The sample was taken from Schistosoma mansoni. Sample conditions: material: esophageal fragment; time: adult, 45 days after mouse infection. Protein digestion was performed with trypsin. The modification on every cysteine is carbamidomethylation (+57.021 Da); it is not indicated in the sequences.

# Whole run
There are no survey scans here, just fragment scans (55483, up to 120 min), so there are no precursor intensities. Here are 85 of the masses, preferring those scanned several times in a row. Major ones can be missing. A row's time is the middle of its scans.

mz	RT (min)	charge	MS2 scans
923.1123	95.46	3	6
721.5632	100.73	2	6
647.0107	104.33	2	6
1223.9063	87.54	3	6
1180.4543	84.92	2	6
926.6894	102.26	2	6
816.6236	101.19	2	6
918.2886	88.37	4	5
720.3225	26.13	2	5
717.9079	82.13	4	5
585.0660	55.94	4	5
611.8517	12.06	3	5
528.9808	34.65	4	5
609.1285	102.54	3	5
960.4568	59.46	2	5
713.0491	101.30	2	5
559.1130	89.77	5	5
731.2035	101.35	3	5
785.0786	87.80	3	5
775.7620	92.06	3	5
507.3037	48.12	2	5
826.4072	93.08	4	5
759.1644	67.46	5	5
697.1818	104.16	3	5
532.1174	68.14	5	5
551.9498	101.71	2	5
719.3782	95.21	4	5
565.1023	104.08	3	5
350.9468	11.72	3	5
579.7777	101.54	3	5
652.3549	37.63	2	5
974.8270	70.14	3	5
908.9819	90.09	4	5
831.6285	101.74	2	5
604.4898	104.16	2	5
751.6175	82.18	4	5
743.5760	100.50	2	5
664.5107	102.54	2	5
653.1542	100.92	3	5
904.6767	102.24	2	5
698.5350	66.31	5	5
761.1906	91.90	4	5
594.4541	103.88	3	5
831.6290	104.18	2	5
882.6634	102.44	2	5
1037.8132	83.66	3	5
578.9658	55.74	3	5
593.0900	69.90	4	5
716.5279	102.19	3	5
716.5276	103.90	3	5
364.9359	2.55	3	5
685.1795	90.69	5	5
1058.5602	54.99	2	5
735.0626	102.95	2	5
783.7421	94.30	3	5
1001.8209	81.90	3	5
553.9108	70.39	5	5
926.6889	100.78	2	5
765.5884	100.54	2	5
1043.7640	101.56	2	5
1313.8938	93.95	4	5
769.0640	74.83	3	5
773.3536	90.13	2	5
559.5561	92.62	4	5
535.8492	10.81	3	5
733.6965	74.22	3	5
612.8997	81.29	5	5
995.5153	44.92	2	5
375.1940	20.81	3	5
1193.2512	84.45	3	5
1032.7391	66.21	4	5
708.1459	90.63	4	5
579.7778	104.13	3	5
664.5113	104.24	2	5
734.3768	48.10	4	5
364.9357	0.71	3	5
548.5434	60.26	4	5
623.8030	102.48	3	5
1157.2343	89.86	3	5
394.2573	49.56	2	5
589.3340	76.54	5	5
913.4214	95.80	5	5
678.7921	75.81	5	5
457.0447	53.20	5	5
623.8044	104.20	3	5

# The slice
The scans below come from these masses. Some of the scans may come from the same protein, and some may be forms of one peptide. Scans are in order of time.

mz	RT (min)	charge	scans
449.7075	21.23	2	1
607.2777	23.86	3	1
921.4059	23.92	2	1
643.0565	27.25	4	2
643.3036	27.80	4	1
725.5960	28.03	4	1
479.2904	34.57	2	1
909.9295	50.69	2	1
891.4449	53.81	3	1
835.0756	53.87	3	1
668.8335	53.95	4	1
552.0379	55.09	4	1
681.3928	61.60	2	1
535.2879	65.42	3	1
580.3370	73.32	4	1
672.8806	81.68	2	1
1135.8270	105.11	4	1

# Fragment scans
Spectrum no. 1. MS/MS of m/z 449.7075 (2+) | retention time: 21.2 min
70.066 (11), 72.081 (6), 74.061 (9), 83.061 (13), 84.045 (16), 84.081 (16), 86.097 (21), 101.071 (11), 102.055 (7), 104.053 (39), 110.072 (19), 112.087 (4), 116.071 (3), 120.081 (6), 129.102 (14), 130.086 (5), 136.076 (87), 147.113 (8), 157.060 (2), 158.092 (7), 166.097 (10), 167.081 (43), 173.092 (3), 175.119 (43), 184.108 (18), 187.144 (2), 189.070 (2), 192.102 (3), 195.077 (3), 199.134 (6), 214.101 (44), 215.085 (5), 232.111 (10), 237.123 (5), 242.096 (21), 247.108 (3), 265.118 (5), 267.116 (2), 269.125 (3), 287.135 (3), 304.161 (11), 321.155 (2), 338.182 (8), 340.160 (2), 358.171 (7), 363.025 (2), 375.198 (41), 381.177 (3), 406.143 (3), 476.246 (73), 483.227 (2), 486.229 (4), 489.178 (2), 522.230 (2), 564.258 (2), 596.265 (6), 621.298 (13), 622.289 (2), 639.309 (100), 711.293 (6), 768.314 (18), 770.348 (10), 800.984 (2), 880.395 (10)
Peptide call: QMYTAER
Confidence: confident
Other candidates: n/a
Protein: 200-kDa GPI-anchored surface glycoprotein (A0A3Q0KCT5)
Peak labels: 175.119: y1, 304.161: y2, 375.198: y3, 476.246: y4, 639.309: y5, 770.348: y6, 158.092: y1-NH3, 287.135: y2-NH3, 358.171: y3-NH3, 621.298: y5-H2O, 622.289: y5-NH3, 242.096: b2-H2O, 406.143: b3-NH3, 101.071: a1, 232.111: a2, 173.092: internal-TA, 237.123: internal-YT-CO, 247.108: internal-YT-H2O, 265.118: internal-YT, 74.061: imm T, 84.045: imm E-H2O, 102.055: imm E, 104.053: imm M, 112.087: imm R-NH3, 136.076: imm Y

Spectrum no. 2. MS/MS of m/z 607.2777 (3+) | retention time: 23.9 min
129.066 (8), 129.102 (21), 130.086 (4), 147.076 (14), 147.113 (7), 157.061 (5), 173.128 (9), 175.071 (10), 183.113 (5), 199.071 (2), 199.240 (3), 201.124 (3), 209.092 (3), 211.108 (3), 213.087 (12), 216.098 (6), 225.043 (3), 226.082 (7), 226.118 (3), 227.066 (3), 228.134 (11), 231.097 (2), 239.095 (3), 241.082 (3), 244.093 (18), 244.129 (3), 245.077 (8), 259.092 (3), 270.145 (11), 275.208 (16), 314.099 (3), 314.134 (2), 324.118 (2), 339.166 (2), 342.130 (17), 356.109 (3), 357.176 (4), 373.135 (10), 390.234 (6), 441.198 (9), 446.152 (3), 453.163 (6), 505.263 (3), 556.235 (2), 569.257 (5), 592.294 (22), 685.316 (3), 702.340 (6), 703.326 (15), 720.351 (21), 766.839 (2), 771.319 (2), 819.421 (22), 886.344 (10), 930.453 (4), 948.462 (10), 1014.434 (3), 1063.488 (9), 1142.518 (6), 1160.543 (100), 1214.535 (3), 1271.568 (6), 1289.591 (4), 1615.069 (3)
Peptide call: SSLNEEPDEVQSDDKK
Confidence: confident
Other candidates: n/a
Protein: 200-kDa GPI-anchored surface glycoprotein (A0A3Q0KCT5)
Peak labels: 147.113: y1, 275.208: y2, 390.234: y3, 505.263: y4, 592.294: y5, 720.351: y6, 819.421: y7, 948.462: y8, 1063.488: y9, 1160.543: y10, 1289.591: y11, 766.839: y13++, 175.071: b2, 129.102: y1-H2O, 130.086: y1-NH3, 244.129: y4-H2O++, 702.340: y6-H2O, 703.326: y6-NH3, 930.453: y8-H2O, 1271.568: y11-H2O, 157.061: b2-H2O, 270.145: b3-H2O, 147.076: a2, 173.128: internal-SL-CO, 183.113: internal-SL-H2O, 201.124: internal-SL, 213.087: internal-PD, 216.098: internal-QS, 226.082: internal-NE-H2O, 227.066: internal-DE-H2O, 228.134: internal-LN, 231.097: internal-EE-CO, 241.082: internal-EE-H2O, 244.093: internal-NE, 245.077: internal-DE, 259.092: internal-EE, 324.118: internal-EPD-H2O, 339.166: internal-LNE-H2O, 342.130: internal-EPD, 357.176: internal-LNE, 373.135: internal-NEE, 441.198: internal-PDEV, 446.152: internal-QSDD, 569.257: internal-PDEVQ

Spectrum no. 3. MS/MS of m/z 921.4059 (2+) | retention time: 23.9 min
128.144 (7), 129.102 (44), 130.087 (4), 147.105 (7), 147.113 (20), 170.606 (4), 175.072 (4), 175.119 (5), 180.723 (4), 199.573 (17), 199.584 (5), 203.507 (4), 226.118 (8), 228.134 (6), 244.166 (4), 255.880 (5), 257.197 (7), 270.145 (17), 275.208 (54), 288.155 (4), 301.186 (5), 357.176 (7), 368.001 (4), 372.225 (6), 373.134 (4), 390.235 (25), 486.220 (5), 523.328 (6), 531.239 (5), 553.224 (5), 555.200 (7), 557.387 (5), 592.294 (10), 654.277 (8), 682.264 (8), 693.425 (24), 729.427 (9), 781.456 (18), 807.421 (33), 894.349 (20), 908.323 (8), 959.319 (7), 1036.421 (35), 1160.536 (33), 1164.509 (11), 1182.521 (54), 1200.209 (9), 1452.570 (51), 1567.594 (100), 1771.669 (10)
Compared with scan 2, this peptide measures about 21.99 Da heavier. The peaks in common include that scan's b2, y1, y2, y3, y5 and y10.
Peptide call: SSLNEEPDEVQSDDKK with a sodium ion in place of a proton (+21.982 Da); the site is not settled
Confidence: fairly confident
Other candidates: n/a
Protein: 200-kDa GPI-anchored surface glycoprotein (A0A3Q0KCT5)
Peak labels: 147.113: y1, 275.208: y2, 390.235: y3, 592.294: y5, 1160.536: y10, 175.072: b2, 288.155: b3, 531.239: b5, 682.264: b6, 894.349: b8, 1452.570: b13, 1567.594: b14, 129.102: y1-H2O, 130.087: y1-NH3, 257.197: y2-H2O, 372.225: y3-H2O, 270.145: b3-H2O, 228.134: internal-LN, 357.176: internal-LNE

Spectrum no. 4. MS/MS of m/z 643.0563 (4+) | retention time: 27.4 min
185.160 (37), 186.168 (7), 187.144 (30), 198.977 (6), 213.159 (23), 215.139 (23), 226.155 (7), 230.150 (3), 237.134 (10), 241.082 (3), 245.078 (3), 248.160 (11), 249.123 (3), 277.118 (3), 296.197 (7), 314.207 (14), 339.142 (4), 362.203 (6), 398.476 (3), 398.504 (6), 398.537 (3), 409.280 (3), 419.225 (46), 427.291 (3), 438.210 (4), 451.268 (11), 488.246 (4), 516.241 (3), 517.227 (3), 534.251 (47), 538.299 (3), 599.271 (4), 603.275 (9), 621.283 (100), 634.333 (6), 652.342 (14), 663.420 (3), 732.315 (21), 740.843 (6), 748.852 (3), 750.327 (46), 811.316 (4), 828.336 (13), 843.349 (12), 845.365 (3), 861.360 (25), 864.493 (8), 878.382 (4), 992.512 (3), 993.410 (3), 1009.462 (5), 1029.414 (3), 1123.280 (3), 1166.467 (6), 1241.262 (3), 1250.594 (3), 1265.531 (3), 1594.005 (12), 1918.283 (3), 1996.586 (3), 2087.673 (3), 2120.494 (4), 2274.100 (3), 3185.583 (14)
Peptide call: VITIVHSNPKDEENDQESDGNTK
Confidence: confident
Other candidates: n/a
Protein: 200-kDa GPI-anchored surface glycoprotein (A0A3Q0KCT5)
Peak labels: 248.160: y2, 362.203: y3, 419.225: y4, 534.251: y5, 621.283: y6, 750.327: y7, 878.382: y8, 993.410: y9, 213.159: b2, 314.207: b3, 427.291: b4, 663.420: b6, 864.493: b8, 230.150: y2-H2O, 516.241: y5-H2O, 517.227: y5-NH3, 603.275: y6-H2O, 732.315: y7-H2O, 861.360: y8-NH3, 296.197: b3-H2O, 409.280: b4-H2O, 187.144: internal-IT-CO, 215.139: internal-IT, 226.155: internal-PK, 237.134: internal-VH, 245.078: internal-DE, 339.142: internal-HSN, 438.210: internal-VHSN, 451.268: internal-TIVH, 599.271: internal-PKDEE

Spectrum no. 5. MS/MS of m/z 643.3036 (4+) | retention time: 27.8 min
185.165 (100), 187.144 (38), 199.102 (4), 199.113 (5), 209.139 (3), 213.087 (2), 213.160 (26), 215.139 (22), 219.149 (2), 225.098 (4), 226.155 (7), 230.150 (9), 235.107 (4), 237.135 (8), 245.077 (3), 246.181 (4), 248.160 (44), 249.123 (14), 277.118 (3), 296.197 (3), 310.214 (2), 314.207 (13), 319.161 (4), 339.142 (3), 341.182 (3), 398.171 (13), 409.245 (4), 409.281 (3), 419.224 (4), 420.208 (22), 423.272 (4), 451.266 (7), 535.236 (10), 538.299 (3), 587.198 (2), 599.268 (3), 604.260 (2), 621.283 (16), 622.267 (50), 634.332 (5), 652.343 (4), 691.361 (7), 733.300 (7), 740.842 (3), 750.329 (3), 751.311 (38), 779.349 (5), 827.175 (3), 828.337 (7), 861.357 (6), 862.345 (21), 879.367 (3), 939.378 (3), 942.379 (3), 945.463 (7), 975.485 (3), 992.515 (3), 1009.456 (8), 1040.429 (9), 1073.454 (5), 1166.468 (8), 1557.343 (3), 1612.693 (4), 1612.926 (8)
Compared with scan 4, this peptide measures about 0.99 Da heavier. Shared peaks include that scan's b2, b3 and y2. Shifted by that mass: that scan's y4 to 420.208, y5 to 535.236, y6 to 622.267, y7 to 751.311, y8 to 879.367.
Peptide call: VITIVHSNPKDEENDQESDGN(+0.98)TK
Confidence: fairly confident
Other candidates: n/a
Protein: 200-kDa GPI-anchored surface glycoprotein (A0A3Q0KCT5)
Peak labels: 248.160: y2, 420.208: y4, 535.236: y5, 622.267: y6, 751.311: y7, 879.367: y8, 213.160: b2, 314.207: b3, 230.150: y2-H2O, 604.260: y6-H2O, 733.300: y7-H2O, 861.357: y8-H2O, 862.345: y8-NH3, 296.197: b3-H2O, 409.281: b4-H2O, 185.165: a2, 187.144: internal-IT-CO, 209.139: internal-VH-CO, 215.139: internal-IT, 225.098: internal-HS, 226.155: internal-PK, 237.135: internal-VH, 245.077: internal-DE, 339.142: internal-HSN, 341.182: internal-PKD, 451.266: internal-TIVH, 599.268: internal-PKDEE

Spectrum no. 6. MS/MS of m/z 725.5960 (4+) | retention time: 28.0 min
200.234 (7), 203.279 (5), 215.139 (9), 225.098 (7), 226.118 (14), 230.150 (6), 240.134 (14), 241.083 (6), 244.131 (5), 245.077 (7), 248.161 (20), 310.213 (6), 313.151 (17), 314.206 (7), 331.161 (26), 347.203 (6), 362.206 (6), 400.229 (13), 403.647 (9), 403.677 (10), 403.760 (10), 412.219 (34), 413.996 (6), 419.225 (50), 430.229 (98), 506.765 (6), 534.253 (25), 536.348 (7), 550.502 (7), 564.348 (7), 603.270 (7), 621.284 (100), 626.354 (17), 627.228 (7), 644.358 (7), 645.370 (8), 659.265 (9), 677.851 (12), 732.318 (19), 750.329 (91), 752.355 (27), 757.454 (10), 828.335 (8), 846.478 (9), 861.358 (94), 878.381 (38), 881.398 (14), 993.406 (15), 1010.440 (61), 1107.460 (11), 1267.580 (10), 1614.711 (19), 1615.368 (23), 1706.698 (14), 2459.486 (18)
Relative to scan 4, the neutral mass is about 330.16 Da heavier. The peaks in common include that scan's y2, y3, y4, y5, y6, y7, y8 and y9. Moved by the same mass: scan 4's b3 to 644.358 (b6 here), b4 to 757.454 (b7 here).
Peptide call: SDKVITIVHSNPKDEENDQESDGNTK
Confidence: confident
Other candidates: n/a
Protein: 200-kDa GPI-anchored surface glycoprotein (A0A3Q0KCT5)
Peak labels: 248.161: y2, 362.206: y3, 419.225: y4, 534.253: y5, 621.284: y6, 750.329: y7, 878.381: y8, 993.406: y9, 1107.460: y10, 331.161: b3, 430.229: b4, 644.358: b6, 757.454: b7, 230.150: y2-H2O, 603.270: y6-H2O, 732.318: y7-H2O, 861.358: y8-NH3, 313.151: b3-H2O, 412.219: b4-H2O, 626.354: b6-H2O, 215.139: internal-IT, 225.098: internal-HS, 244.131: internal-DK, 245.077: internal-DE, 314.206: internal-VIT
Another precursor seems to contribute: LAEKEEEFEATR, charge 2, m/z 726.35; its peaks: 347.203: y3, 752.355: y6, 881.398: y7, 1010.440: y8, 1267.580: y10

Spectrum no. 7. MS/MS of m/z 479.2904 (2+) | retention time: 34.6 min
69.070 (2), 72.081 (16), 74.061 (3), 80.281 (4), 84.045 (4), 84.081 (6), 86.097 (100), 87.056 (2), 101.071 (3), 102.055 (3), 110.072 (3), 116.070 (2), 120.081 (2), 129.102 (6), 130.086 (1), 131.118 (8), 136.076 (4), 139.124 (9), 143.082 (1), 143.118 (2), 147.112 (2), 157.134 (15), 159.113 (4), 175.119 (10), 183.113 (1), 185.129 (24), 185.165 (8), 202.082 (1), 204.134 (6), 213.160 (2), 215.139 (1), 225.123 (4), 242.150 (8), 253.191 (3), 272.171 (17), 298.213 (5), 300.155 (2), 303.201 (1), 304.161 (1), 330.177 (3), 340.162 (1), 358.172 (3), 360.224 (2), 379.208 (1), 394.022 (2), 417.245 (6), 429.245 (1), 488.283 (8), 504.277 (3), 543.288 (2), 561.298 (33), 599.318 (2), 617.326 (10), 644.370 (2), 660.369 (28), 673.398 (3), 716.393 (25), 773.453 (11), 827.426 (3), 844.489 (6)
Peptide call: IAIVGSGGVGK
Confidence: confident
Other candidates: n/a
Protein: Putative ral (A0A3Q0KGP3)
Peak labels: 147.112: y1, 204.134: y2, 303.201: y3, 360.224: y4, 417.245: y5, 504.277: y6, 561.298: y7, 660.369: y8, 773.453: y9, 844.489: y10, 185.129: b2, 298.213: b3, 129.102: y1-H2O, 130.086: y1-NH3, 543.288: y7-H2O, 157.134: a2, 185.165: internal-IV-CO, 202.082: internal-GSG, 213.160: internal-IV, 72.081: imm V, 84.081: imm K-NH3, 86.097: imm L/I

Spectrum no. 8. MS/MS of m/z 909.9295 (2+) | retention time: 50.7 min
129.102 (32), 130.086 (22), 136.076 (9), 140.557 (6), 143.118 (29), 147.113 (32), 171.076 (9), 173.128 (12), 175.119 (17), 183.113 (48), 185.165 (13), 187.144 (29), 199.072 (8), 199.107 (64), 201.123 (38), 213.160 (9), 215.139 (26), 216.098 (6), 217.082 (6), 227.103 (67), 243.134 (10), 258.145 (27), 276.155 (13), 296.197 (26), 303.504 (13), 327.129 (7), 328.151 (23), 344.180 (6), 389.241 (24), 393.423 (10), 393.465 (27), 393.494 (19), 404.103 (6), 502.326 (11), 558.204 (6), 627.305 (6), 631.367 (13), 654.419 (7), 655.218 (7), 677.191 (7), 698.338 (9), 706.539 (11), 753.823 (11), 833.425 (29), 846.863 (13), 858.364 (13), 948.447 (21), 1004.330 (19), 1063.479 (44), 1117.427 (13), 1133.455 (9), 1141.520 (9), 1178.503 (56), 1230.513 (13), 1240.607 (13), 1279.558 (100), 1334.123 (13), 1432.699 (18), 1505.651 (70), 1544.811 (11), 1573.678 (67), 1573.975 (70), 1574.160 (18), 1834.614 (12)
Peptide call: VTIPETN(+0.98)DDSDEILEK
Confidence: confident
Other candidates: n/a
Protein: 200-kDa GPI-anchored surface glycoprotein (A0A3Q0KCT5)
Peak labels: 147.113: y1, 276.155: y2, 389.241: y3, 502.326: y4, 631.367: y5, 833.425: y7, 948.447: y8, 1063.479: y9, 1178.503: y10, 1279.558: y11, 1505.651: y13, 201.123: b2, 129.102: y1-H2O, 130.086: y1-NH3, 258.145: y2-H2O, 183.113: b2-H2O, 296.197: b3-H2O, 173.128: a2, 187.144: internal-TI-CO, 199.072: internal-TN(+0.98)-H2O, 199.107: internal-PE-CO, 215.139: internal-TI, 217.082: internal-TN(+0.98), 227.103: internal-PE, 243.134: internal-EI, 328.151: internal-PET, 558.204: internal-PETN(+0.98)D

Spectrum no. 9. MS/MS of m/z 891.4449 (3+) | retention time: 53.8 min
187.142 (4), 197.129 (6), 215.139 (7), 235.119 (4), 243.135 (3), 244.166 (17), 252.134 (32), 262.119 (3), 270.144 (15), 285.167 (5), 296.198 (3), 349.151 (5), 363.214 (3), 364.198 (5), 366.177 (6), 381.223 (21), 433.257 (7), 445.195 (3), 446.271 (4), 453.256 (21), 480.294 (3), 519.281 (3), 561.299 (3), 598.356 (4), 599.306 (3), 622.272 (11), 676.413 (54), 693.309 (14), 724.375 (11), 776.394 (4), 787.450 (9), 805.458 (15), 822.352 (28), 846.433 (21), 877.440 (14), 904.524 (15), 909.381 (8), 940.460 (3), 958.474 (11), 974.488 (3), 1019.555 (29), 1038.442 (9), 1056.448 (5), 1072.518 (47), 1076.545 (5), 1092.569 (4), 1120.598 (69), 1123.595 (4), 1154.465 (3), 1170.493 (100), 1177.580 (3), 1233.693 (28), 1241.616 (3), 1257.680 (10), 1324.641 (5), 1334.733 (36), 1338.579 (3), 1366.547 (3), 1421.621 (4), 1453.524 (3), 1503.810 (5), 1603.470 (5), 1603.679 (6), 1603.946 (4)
Peptide call: RQS(+79.97)VAAESFNPATITDVEPVVHPK
Confidence: confident
Other candidates: n/a
Protein: Camp-dependent protein kinase regulatory chain,putative (G4LUC8)
Peak labels: 244.166: y2, 381.223: y3, 480.294: y4, 676.413: y6, 805.458: y7, 904.524: y8, 1019.555: y9, 1120.598: y10, 1233.693: y11, 1334.733: y12, 285.167: b2, 622.272: b5, 693.309: b6, 822.352: b7, 909.381: b8, 1056.448: b9, 1170.493: b10, 1338.579: b12, 363.214: y3-H2O, 364.198: y3-NH3, 787.450: y7-H2O, 453.256: b4-H3PO4, 724.375: b7-H3PO4, 958.474: b9-H3PO4, 1038.442: b9-H2O, 1072.518: b10-H3PO4, 1421.621: b13-H2O, 197.129: internal-PV, 215.139: internal-TI, 235.119: internal-HP, 252.134: internal-PAT-H2O, 262.119: internal-FN, 270.144: internal-PAT, 296.198: internal-PVV, 349.151: internal-SFN, 433.257: internal-PVVH, 445.195: internal-TDVE, 599.306: internal-PATITD

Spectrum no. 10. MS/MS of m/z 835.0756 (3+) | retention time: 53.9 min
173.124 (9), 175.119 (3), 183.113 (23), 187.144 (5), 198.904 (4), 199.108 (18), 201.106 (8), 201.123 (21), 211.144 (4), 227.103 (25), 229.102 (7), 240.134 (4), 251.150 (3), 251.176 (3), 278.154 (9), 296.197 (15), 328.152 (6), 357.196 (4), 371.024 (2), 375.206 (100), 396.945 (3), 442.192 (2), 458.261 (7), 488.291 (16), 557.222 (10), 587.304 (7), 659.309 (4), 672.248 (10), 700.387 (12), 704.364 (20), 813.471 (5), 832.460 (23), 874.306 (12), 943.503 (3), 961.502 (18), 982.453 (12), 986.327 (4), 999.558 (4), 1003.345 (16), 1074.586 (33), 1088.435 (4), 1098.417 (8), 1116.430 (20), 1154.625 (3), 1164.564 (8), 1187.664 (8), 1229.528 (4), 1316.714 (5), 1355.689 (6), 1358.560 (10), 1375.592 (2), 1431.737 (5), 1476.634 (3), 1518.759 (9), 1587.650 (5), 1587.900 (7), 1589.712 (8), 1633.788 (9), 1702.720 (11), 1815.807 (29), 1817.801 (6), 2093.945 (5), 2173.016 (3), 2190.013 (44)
Peptide call: VTIPETNDDSDEILEKSEIPMK
Confidence: confident
Other candidates: n/a
Protein: 200-kDa GPI-anchored surface glycoprotein (A0A3Q0KCT5)
Peak labels: 278.154: y2, 375.206: y3, 488.291: y4, 704.364: y6, 832.460: y7, 961.502: y8, 1074.586: y9, 1187.664: y10, 1316.714: y11, 1431.737: y12, 1518.759: y13, 1633.788: y14, 982.453: y17++, 2190.013: y19, 201.123: b2, 357.196: y3-H2O, 183.113: b2-H2O, 296.197: b3-H2O, 199.108: internal-PE-CO, 201.106: internal-PM-CO, 211.144: internal-IP, 227.103: internal-PE, 229.102: internal-PM, 328.152: internal-PET, 442.192: internal-PETN, 458.261: internal-LEKS, 557.222: internal-PETND, 672.248: internal-PETNDD

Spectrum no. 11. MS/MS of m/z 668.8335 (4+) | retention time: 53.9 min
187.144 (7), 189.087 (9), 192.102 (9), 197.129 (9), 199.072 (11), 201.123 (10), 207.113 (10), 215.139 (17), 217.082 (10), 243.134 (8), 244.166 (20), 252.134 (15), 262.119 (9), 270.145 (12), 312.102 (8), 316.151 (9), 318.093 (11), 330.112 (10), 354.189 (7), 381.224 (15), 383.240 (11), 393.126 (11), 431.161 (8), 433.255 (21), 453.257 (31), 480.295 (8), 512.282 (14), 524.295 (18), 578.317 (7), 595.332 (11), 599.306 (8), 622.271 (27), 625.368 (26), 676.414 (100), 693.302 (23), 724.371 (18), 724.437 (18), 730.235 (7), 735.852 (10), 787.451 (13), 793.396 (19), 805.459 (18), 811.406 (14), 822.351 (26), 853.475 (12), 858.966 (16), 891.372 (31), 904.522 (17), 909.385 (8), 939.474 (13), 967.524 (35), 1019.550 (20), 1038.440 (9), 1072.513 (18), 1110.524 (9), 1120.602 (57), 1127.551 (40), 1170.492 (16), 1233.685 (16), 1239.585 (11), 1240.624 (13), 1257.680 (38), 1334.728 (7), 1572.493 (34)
Same neutral mass as scan 9, at another charge and at about the same time. Recurring here: scan 9's y4, y6, y7, y8, y9, y10, y11 and y12.
Peptide call: RQS(+79.97)VAAESFNPATITDVEPVVHPK
Confidence: fairly confident
Other candidates: n/a
Protein: Camp-dependent protein kinase regulatory chain,putative (G4LUC8)
Peak labels: 244.166: y2, 381.224: y3, 480.295: y4, 676.414: y6, 805.459: y7, 904.522: y8, 1019.550: y9, 1120.602: y10, 1233.685: y11, 1334.728: y12, 622.271: b5, 693.302: b6, 822.351: b7, 909.385: b8, 1170.492: b10, 787.451: y7-H2O, 354.189: b3-H3PO4, 453.257: b4-H3PO4, 524.295: b5-H3PO4, 595.332: b6-H3PO4, 724.371: b7-H3PO4, 811.406: b8-H3PO4, 891.372: b8-H2O, 1038.440: b9-H2O, 1072.513: b10-H3PO4, 187.144: internal-TI-CO, 189.087: internal-ES-CO, 197.129: internal-PV, 199.072: internal-ES-H2O, 215.139: internal-TI, 217.082: internal-ES, 252.134: internal-PAT-H2O, 262.119: internal-FN, 270.145: internal-PAT, 316.151: internal-TDV, 433.255: internal-PVVH, 599.306: internal-PATITD

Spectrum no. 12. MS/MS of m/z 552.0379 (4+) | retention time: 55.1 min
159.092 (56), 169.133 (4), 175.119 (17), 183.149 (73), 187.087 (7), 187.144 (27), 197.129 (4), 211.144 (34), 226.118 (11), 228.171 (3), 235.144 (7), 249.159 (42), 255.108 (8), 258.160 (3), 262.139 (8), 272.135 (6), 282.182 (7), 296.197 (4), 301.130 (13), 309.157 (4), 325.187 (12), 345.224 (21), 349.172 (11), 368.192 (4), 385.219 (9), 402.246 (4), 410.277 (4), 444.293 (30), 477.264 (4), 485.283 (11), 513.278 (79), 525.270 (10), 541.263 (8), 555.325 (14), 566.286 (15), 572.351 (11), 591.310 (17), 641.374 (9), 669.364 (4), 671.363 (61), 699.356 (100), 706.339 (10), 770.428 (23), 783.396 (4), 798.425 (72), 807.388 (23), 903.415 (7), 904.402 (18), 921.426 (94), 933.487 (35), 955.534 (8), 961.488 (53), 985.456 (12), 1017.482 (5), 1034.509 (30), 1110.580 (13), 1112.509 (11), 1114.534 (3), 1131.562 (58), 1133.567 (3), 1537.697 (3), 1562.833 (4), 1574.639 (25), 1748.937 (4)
Peptide call: DRLQWVYIPLNTDNKSDK
Confidence: confident
Other candidates: n/a
Protein: 200-kDa GPI-anchored surface glycoprotein (A0A3Q0KCT5)
Peak labels: 262.139: y2, 349.172: y3, 477.264: y4, 591.310: y5, 706.339: y6, 807.388: y7, 921.426: y8, 1034.509: y9, 1131.562: y10, 566.286: y10++, 272.135: b2, 385.219: b3, 513.278: b4, 699.356: b5, 798.425: b6, 961.488: b7, 903.415: y8-H2O, 904.402: y8-NH3, 1017.482: y9-NH3, 1114.534: y10-NH3, 255.108: b2-NH3, 368.192: b3-NH3, 485.283: a4, 671.363: a5, 770.428: a6, 933.487: a7, 183.149: internal-IP-CO, 211.144: internal-IP, 325.187: internal-PLN, 541.263: internal-PLNTD, 159.092: imm W
Another precursor seems to contribute: YHDDIRPTNPPNFLKPLAPQVGLR, charge 5, m/z 552.50; its peaks: 175.119: y1, 301.130: b2, 345.224: y3, 444.293: y4, 572.351: y5, 1112.509: b9

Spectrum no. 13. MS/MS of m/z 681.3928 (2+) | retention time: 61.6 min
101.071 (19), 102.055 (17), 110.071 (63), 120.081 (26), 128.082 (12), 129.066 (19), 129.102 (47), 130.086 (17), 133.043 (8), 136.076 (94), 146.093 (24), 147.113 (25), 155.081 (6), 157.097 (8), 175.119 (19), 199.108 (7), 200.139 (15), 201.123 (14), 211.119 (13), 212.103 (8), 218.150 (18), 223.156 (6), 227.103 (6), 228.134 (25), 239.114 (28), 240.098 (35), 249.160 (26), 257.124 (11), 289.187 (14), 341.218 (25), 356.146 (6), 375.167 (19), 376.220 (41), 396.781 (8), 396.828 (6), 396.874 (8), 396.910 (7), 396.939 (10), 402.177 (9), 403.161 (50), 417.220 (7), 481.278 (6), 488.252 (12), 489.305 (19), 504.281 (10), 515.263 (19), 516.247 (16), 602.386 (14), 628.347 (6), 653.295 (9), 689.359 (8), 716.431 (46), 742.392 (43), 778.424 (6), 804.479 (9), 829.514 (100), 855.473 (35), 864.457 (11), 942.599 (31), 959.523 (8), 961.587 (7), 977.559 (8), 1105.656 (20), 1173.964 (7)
Peptide call: QQYIINILSAAK
Confidence: confident
Other candidates: n/a
Protein: SH3 domain-binding glutamic acid-rich-like protein (G4M0V9)
Peak labels: 147.113: y1, 218.150: y2, 289.187: y3, 376.220: y4, 489.305: y5, 602.386: y6, 716.431: y7, 829.514: y8, 942.599: y9, 1105.656: y10, 257.124: b2, 129.102: y1-H2O, 130.086: y1-NH3, 200.139: y2-H2O, 201.123: y2-NH3, 239.114: b2-H2O, 240.098: b2-NH3, 402.177: b3-H2O, 403.161: b3-NH3, 515.263: b4-H2O, 516.247: b4-NH3, 628.347: b5-H2O, 742.392: b6-H2O, 855.473: b7-H2O, 101.071: a1, 228.134: internal-IN, 341.218: internal-IIN, 504.281: internal-YIIN, 136.076: imm Y

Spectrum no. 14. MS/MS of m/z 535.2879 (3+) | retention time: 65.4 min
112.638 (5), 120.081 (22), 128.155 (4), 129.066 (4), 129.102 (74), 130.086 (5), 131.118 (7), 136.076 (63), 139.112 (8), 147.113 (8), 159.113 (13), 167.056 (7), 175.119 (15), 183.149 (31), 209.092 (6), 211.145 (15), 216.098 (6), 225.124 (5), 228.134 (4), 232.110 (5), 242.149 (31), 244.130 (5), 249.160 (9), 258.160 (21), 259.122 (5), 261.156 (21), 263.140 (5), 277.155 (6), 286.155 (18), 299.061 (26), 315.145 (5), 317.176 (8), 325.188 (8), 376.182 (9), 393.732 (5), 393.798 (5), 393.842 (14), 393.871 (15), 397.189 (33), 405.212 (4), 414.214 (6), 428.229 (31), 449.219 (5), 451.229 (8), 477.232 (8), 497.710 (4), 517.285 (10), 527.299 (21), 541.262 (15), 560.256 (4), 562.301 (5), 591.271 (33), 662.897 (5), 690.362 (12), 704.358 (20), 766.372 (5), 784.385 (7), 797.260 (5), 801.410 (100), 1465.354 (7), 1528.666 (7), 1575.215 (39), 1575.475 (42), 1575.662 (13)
Peptide call: LQWVYIPLNTDNK
Confidence: confident
Other candidates: n/a
Protein: 200-kDa GPI-anchored surface glycoprotein (A0A3Q0KCT5)
Peak labels: 147.113: y1, 261.156: y2, 376.182: y3, 477.232: y4, 591.271: y5, 704.358: y6, 801.410: y7, 242.149: b2, 428.229: b3, 527.299: b4, 690.362: b5, 129.102: y1-H2O, 130.086: y1-NH3, 244.130: y2-NH3, 784.385: y7-NH3, 225.124: b2-NH3, 325.188: internal-PLN, 414.214: internal-QWV, 449.219: internal-WVY, 541.262: internal-PLNTD, 562.301: internal-WVYI, 136.076: imm Y

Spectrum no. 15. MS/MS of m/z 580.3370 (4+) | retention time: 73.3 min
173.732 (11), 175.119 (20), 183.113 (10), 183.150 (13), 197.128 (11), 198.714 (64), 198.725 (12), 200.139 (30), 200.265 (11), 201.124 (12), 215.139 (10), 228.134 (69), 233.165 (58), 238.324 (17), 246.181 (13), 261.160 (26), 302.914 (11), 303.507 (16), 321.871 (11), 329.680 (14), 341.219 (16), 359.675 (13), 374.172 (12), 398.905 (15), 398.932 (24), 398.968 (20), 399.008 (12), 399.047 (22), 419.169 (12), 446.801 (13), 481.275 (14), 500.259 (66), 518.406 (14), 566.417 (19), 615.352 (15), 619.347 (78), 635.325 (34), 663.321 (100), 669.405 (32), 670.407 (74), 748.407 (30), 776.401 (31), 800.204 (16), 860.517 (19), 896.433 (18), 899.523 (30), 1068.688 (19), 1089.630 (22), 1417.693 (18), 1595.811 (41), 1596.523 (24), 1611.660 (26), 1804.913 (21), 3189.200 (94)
Peptide call: SRQQYIINILSAAKIPFEVK
Confidence: fairly confident
Other candidates: n/a
Protein: SH3 domain-binding glutamic acid-rich-like protein (G4M0V9)
Peak labels: 246.181: y2, 619.347: y5, 860.517: y7, 1089.630: y10, 500.259: b4, 663.321: b5, 776.401: b6, 615.352: b10++, 635.325: a5, 748.407: a6, 341.219: internal-IIN, 374.172: internal-PFE

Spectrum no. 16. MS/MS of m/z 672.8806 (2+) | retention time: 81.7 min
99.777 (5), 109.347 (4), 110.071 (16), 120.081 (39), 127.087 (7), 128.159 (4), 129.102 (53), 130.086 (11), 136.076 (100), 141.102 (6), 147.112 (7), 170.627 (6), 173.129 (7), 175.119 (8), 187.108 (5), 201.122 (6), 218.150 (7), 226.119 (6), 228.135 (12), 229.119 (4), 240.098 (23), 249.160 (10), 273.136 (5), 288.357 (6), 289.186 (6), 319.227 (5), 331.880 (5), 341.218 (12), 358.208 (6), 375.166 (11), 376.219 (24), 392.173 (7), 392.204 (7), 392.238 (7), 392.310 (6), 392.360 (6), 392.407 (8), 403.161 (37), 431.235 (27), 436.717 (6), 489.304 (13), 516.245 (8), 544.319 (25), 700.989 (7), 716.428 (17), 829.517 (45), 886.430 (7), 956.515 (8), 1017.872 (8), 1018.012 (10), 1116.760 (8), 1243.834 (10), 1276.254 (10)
Compared with scan 13, this peptide measures about 17.02 Da lighter. Shared peaks include scan 13's y1, y2, y3, y4, y5, y7 and y8. Moved by the same mass: scan 13's b2 to 240.098.
Peptide call: (-17.03)-QQYIINILSAAK
Confidence: confident
Other candidates: n/a
Protein: SH3 domain-binding glutamic acid-rich-like protein (G4M0V9)
Peak labels: 147.112: y1, 218.150: y2, 289.186: y3, 376.219: y4, 489.304: y5, 716.428: y7, 829.517: y8, 240.098: b2, 403.161: b3, 516.245: b4, 129.102: y1-H2O, 130.086: y1-NH3, 201.122: y2-NH3, 358.208: y4-H2O, 375.166: a3, 228.135: internal-IN, 341.218: internal-IIN, 136.076: imm Y

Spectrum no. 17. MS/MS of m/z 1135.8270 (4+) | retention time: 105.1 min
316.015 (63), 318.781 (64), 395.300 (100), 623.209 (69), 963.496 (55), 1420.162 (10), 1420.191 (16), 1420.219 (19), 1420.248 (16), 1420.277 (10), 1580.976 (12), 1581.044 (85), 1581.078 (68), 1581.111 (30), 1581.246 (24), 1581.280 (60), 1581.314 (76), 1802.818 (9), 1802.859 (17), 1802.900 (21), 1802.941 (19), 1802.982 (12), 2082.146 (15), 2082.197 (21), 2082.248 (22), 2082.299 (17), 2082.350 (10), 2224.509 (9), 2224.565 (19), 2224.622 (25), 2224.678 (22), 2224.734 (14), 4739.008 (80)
Peptide call: no confident match

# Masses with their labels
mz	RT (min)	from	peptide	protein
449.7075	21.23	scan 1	QMYTAER	200-kDa GPI-anchored surface glycoprotein (A0A3Q0KCT5)
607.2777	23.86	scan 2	SSLNEEPDEVQSDDKK	200-kDa GPI-anchored surface glycoprotein (A0A3Q0KCT5)
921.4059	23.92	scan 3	SSLNEEPDEVQSDDKK, carrying a sodium ion in place of a proton (+21.982 Da) at an undetermined site	200-kDa GPI-anchored surface glycoprotein (A0A3Q0KCT5)
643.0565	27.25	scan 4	VITIVHSNPKDEENDQESDGNTK	200-kDa GPI-anchored surface glycoprotein (A0A3Q0KCT5)
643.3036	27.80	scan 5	VITIVHSNPKDEENDQESDGN(+0.98)TK	200-kDa GPI-anchored surface glycoprotein (A0A3Q0KCT5)
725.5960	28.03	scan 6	SDKVITIVHSNPKDEENDQESDGNTK	200-kDa GPI-anchored surface glycoprotein (A0A3Q0KCT5)
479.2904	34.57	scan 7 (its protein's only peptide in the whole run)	IAIVGSGGVGK	Putative ral (A0A3Q0KGP3) (rests on one peptide)
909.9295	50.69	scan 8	VTIPETN(+0.98)DDSDEILEK	200-kDa GPI-anchored surface glycoprotein (A0A3Q0KCT5)
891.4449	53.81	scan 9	RQS(+79.97)VAAESFNPATITDVEPVVHPK	Camp-dependent protein kinase regulatory chain,putative (G4LUC8)
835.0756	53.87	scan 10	VTIPETNDDSDEILEKSEIPMK	200-kDa GPI-anchored surface glycoprotein (A0A3Q0KCT5)
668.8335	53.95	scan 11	RQS(+79.97)VAAESFNPATITDVEPVVHPK	Camp-dependent protein kinase regulatory chain,putative (G4LUC8)
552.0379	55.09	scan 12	DRLQWVYIPLNTDNKSDK	200-kDa GPI-anchored surface glycoprotein (A0A3Q0KCT5)
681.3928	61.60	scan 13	QQYIINILSAAK	SH3 domain-binding glutamic acid-rich-like protein (G4M0V9)
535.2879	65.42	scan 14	LQWVYIPLNTDNK	200-kDa GPI-anchored surface glycoprotein (A0A3Q0KCT5)
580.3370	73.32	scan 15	SRQQYIINILSAAKIPFEVK	SH3 domain-binding glutamic acid-rich-like protein (G4M0V9)
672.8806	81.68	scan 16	(-17.03)-QQYIINILSAAK	SH3 domain-binding glutamic acid-rich-like protein (G4M0V9)
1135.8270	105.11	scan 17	unknown	-

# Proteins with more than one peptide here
- Scans 1, 2, 3, 4, 5, 6, 8, 10, 12 and 14: 8 peptides of 200-kDa GPI-anchored surface glycoprotein (A0A3Q0KCT5). These scans cover residues 1461-1501, 1549-1555, 1598-1619 and 1638-1653 of its 1679 residues.
- Scans 13, 15 and 16: 2 peptides of SH3 domain-binding glutamic acid-rich-like protein (G4M0V9). These scans cover residues 18-37 of its 106 residues.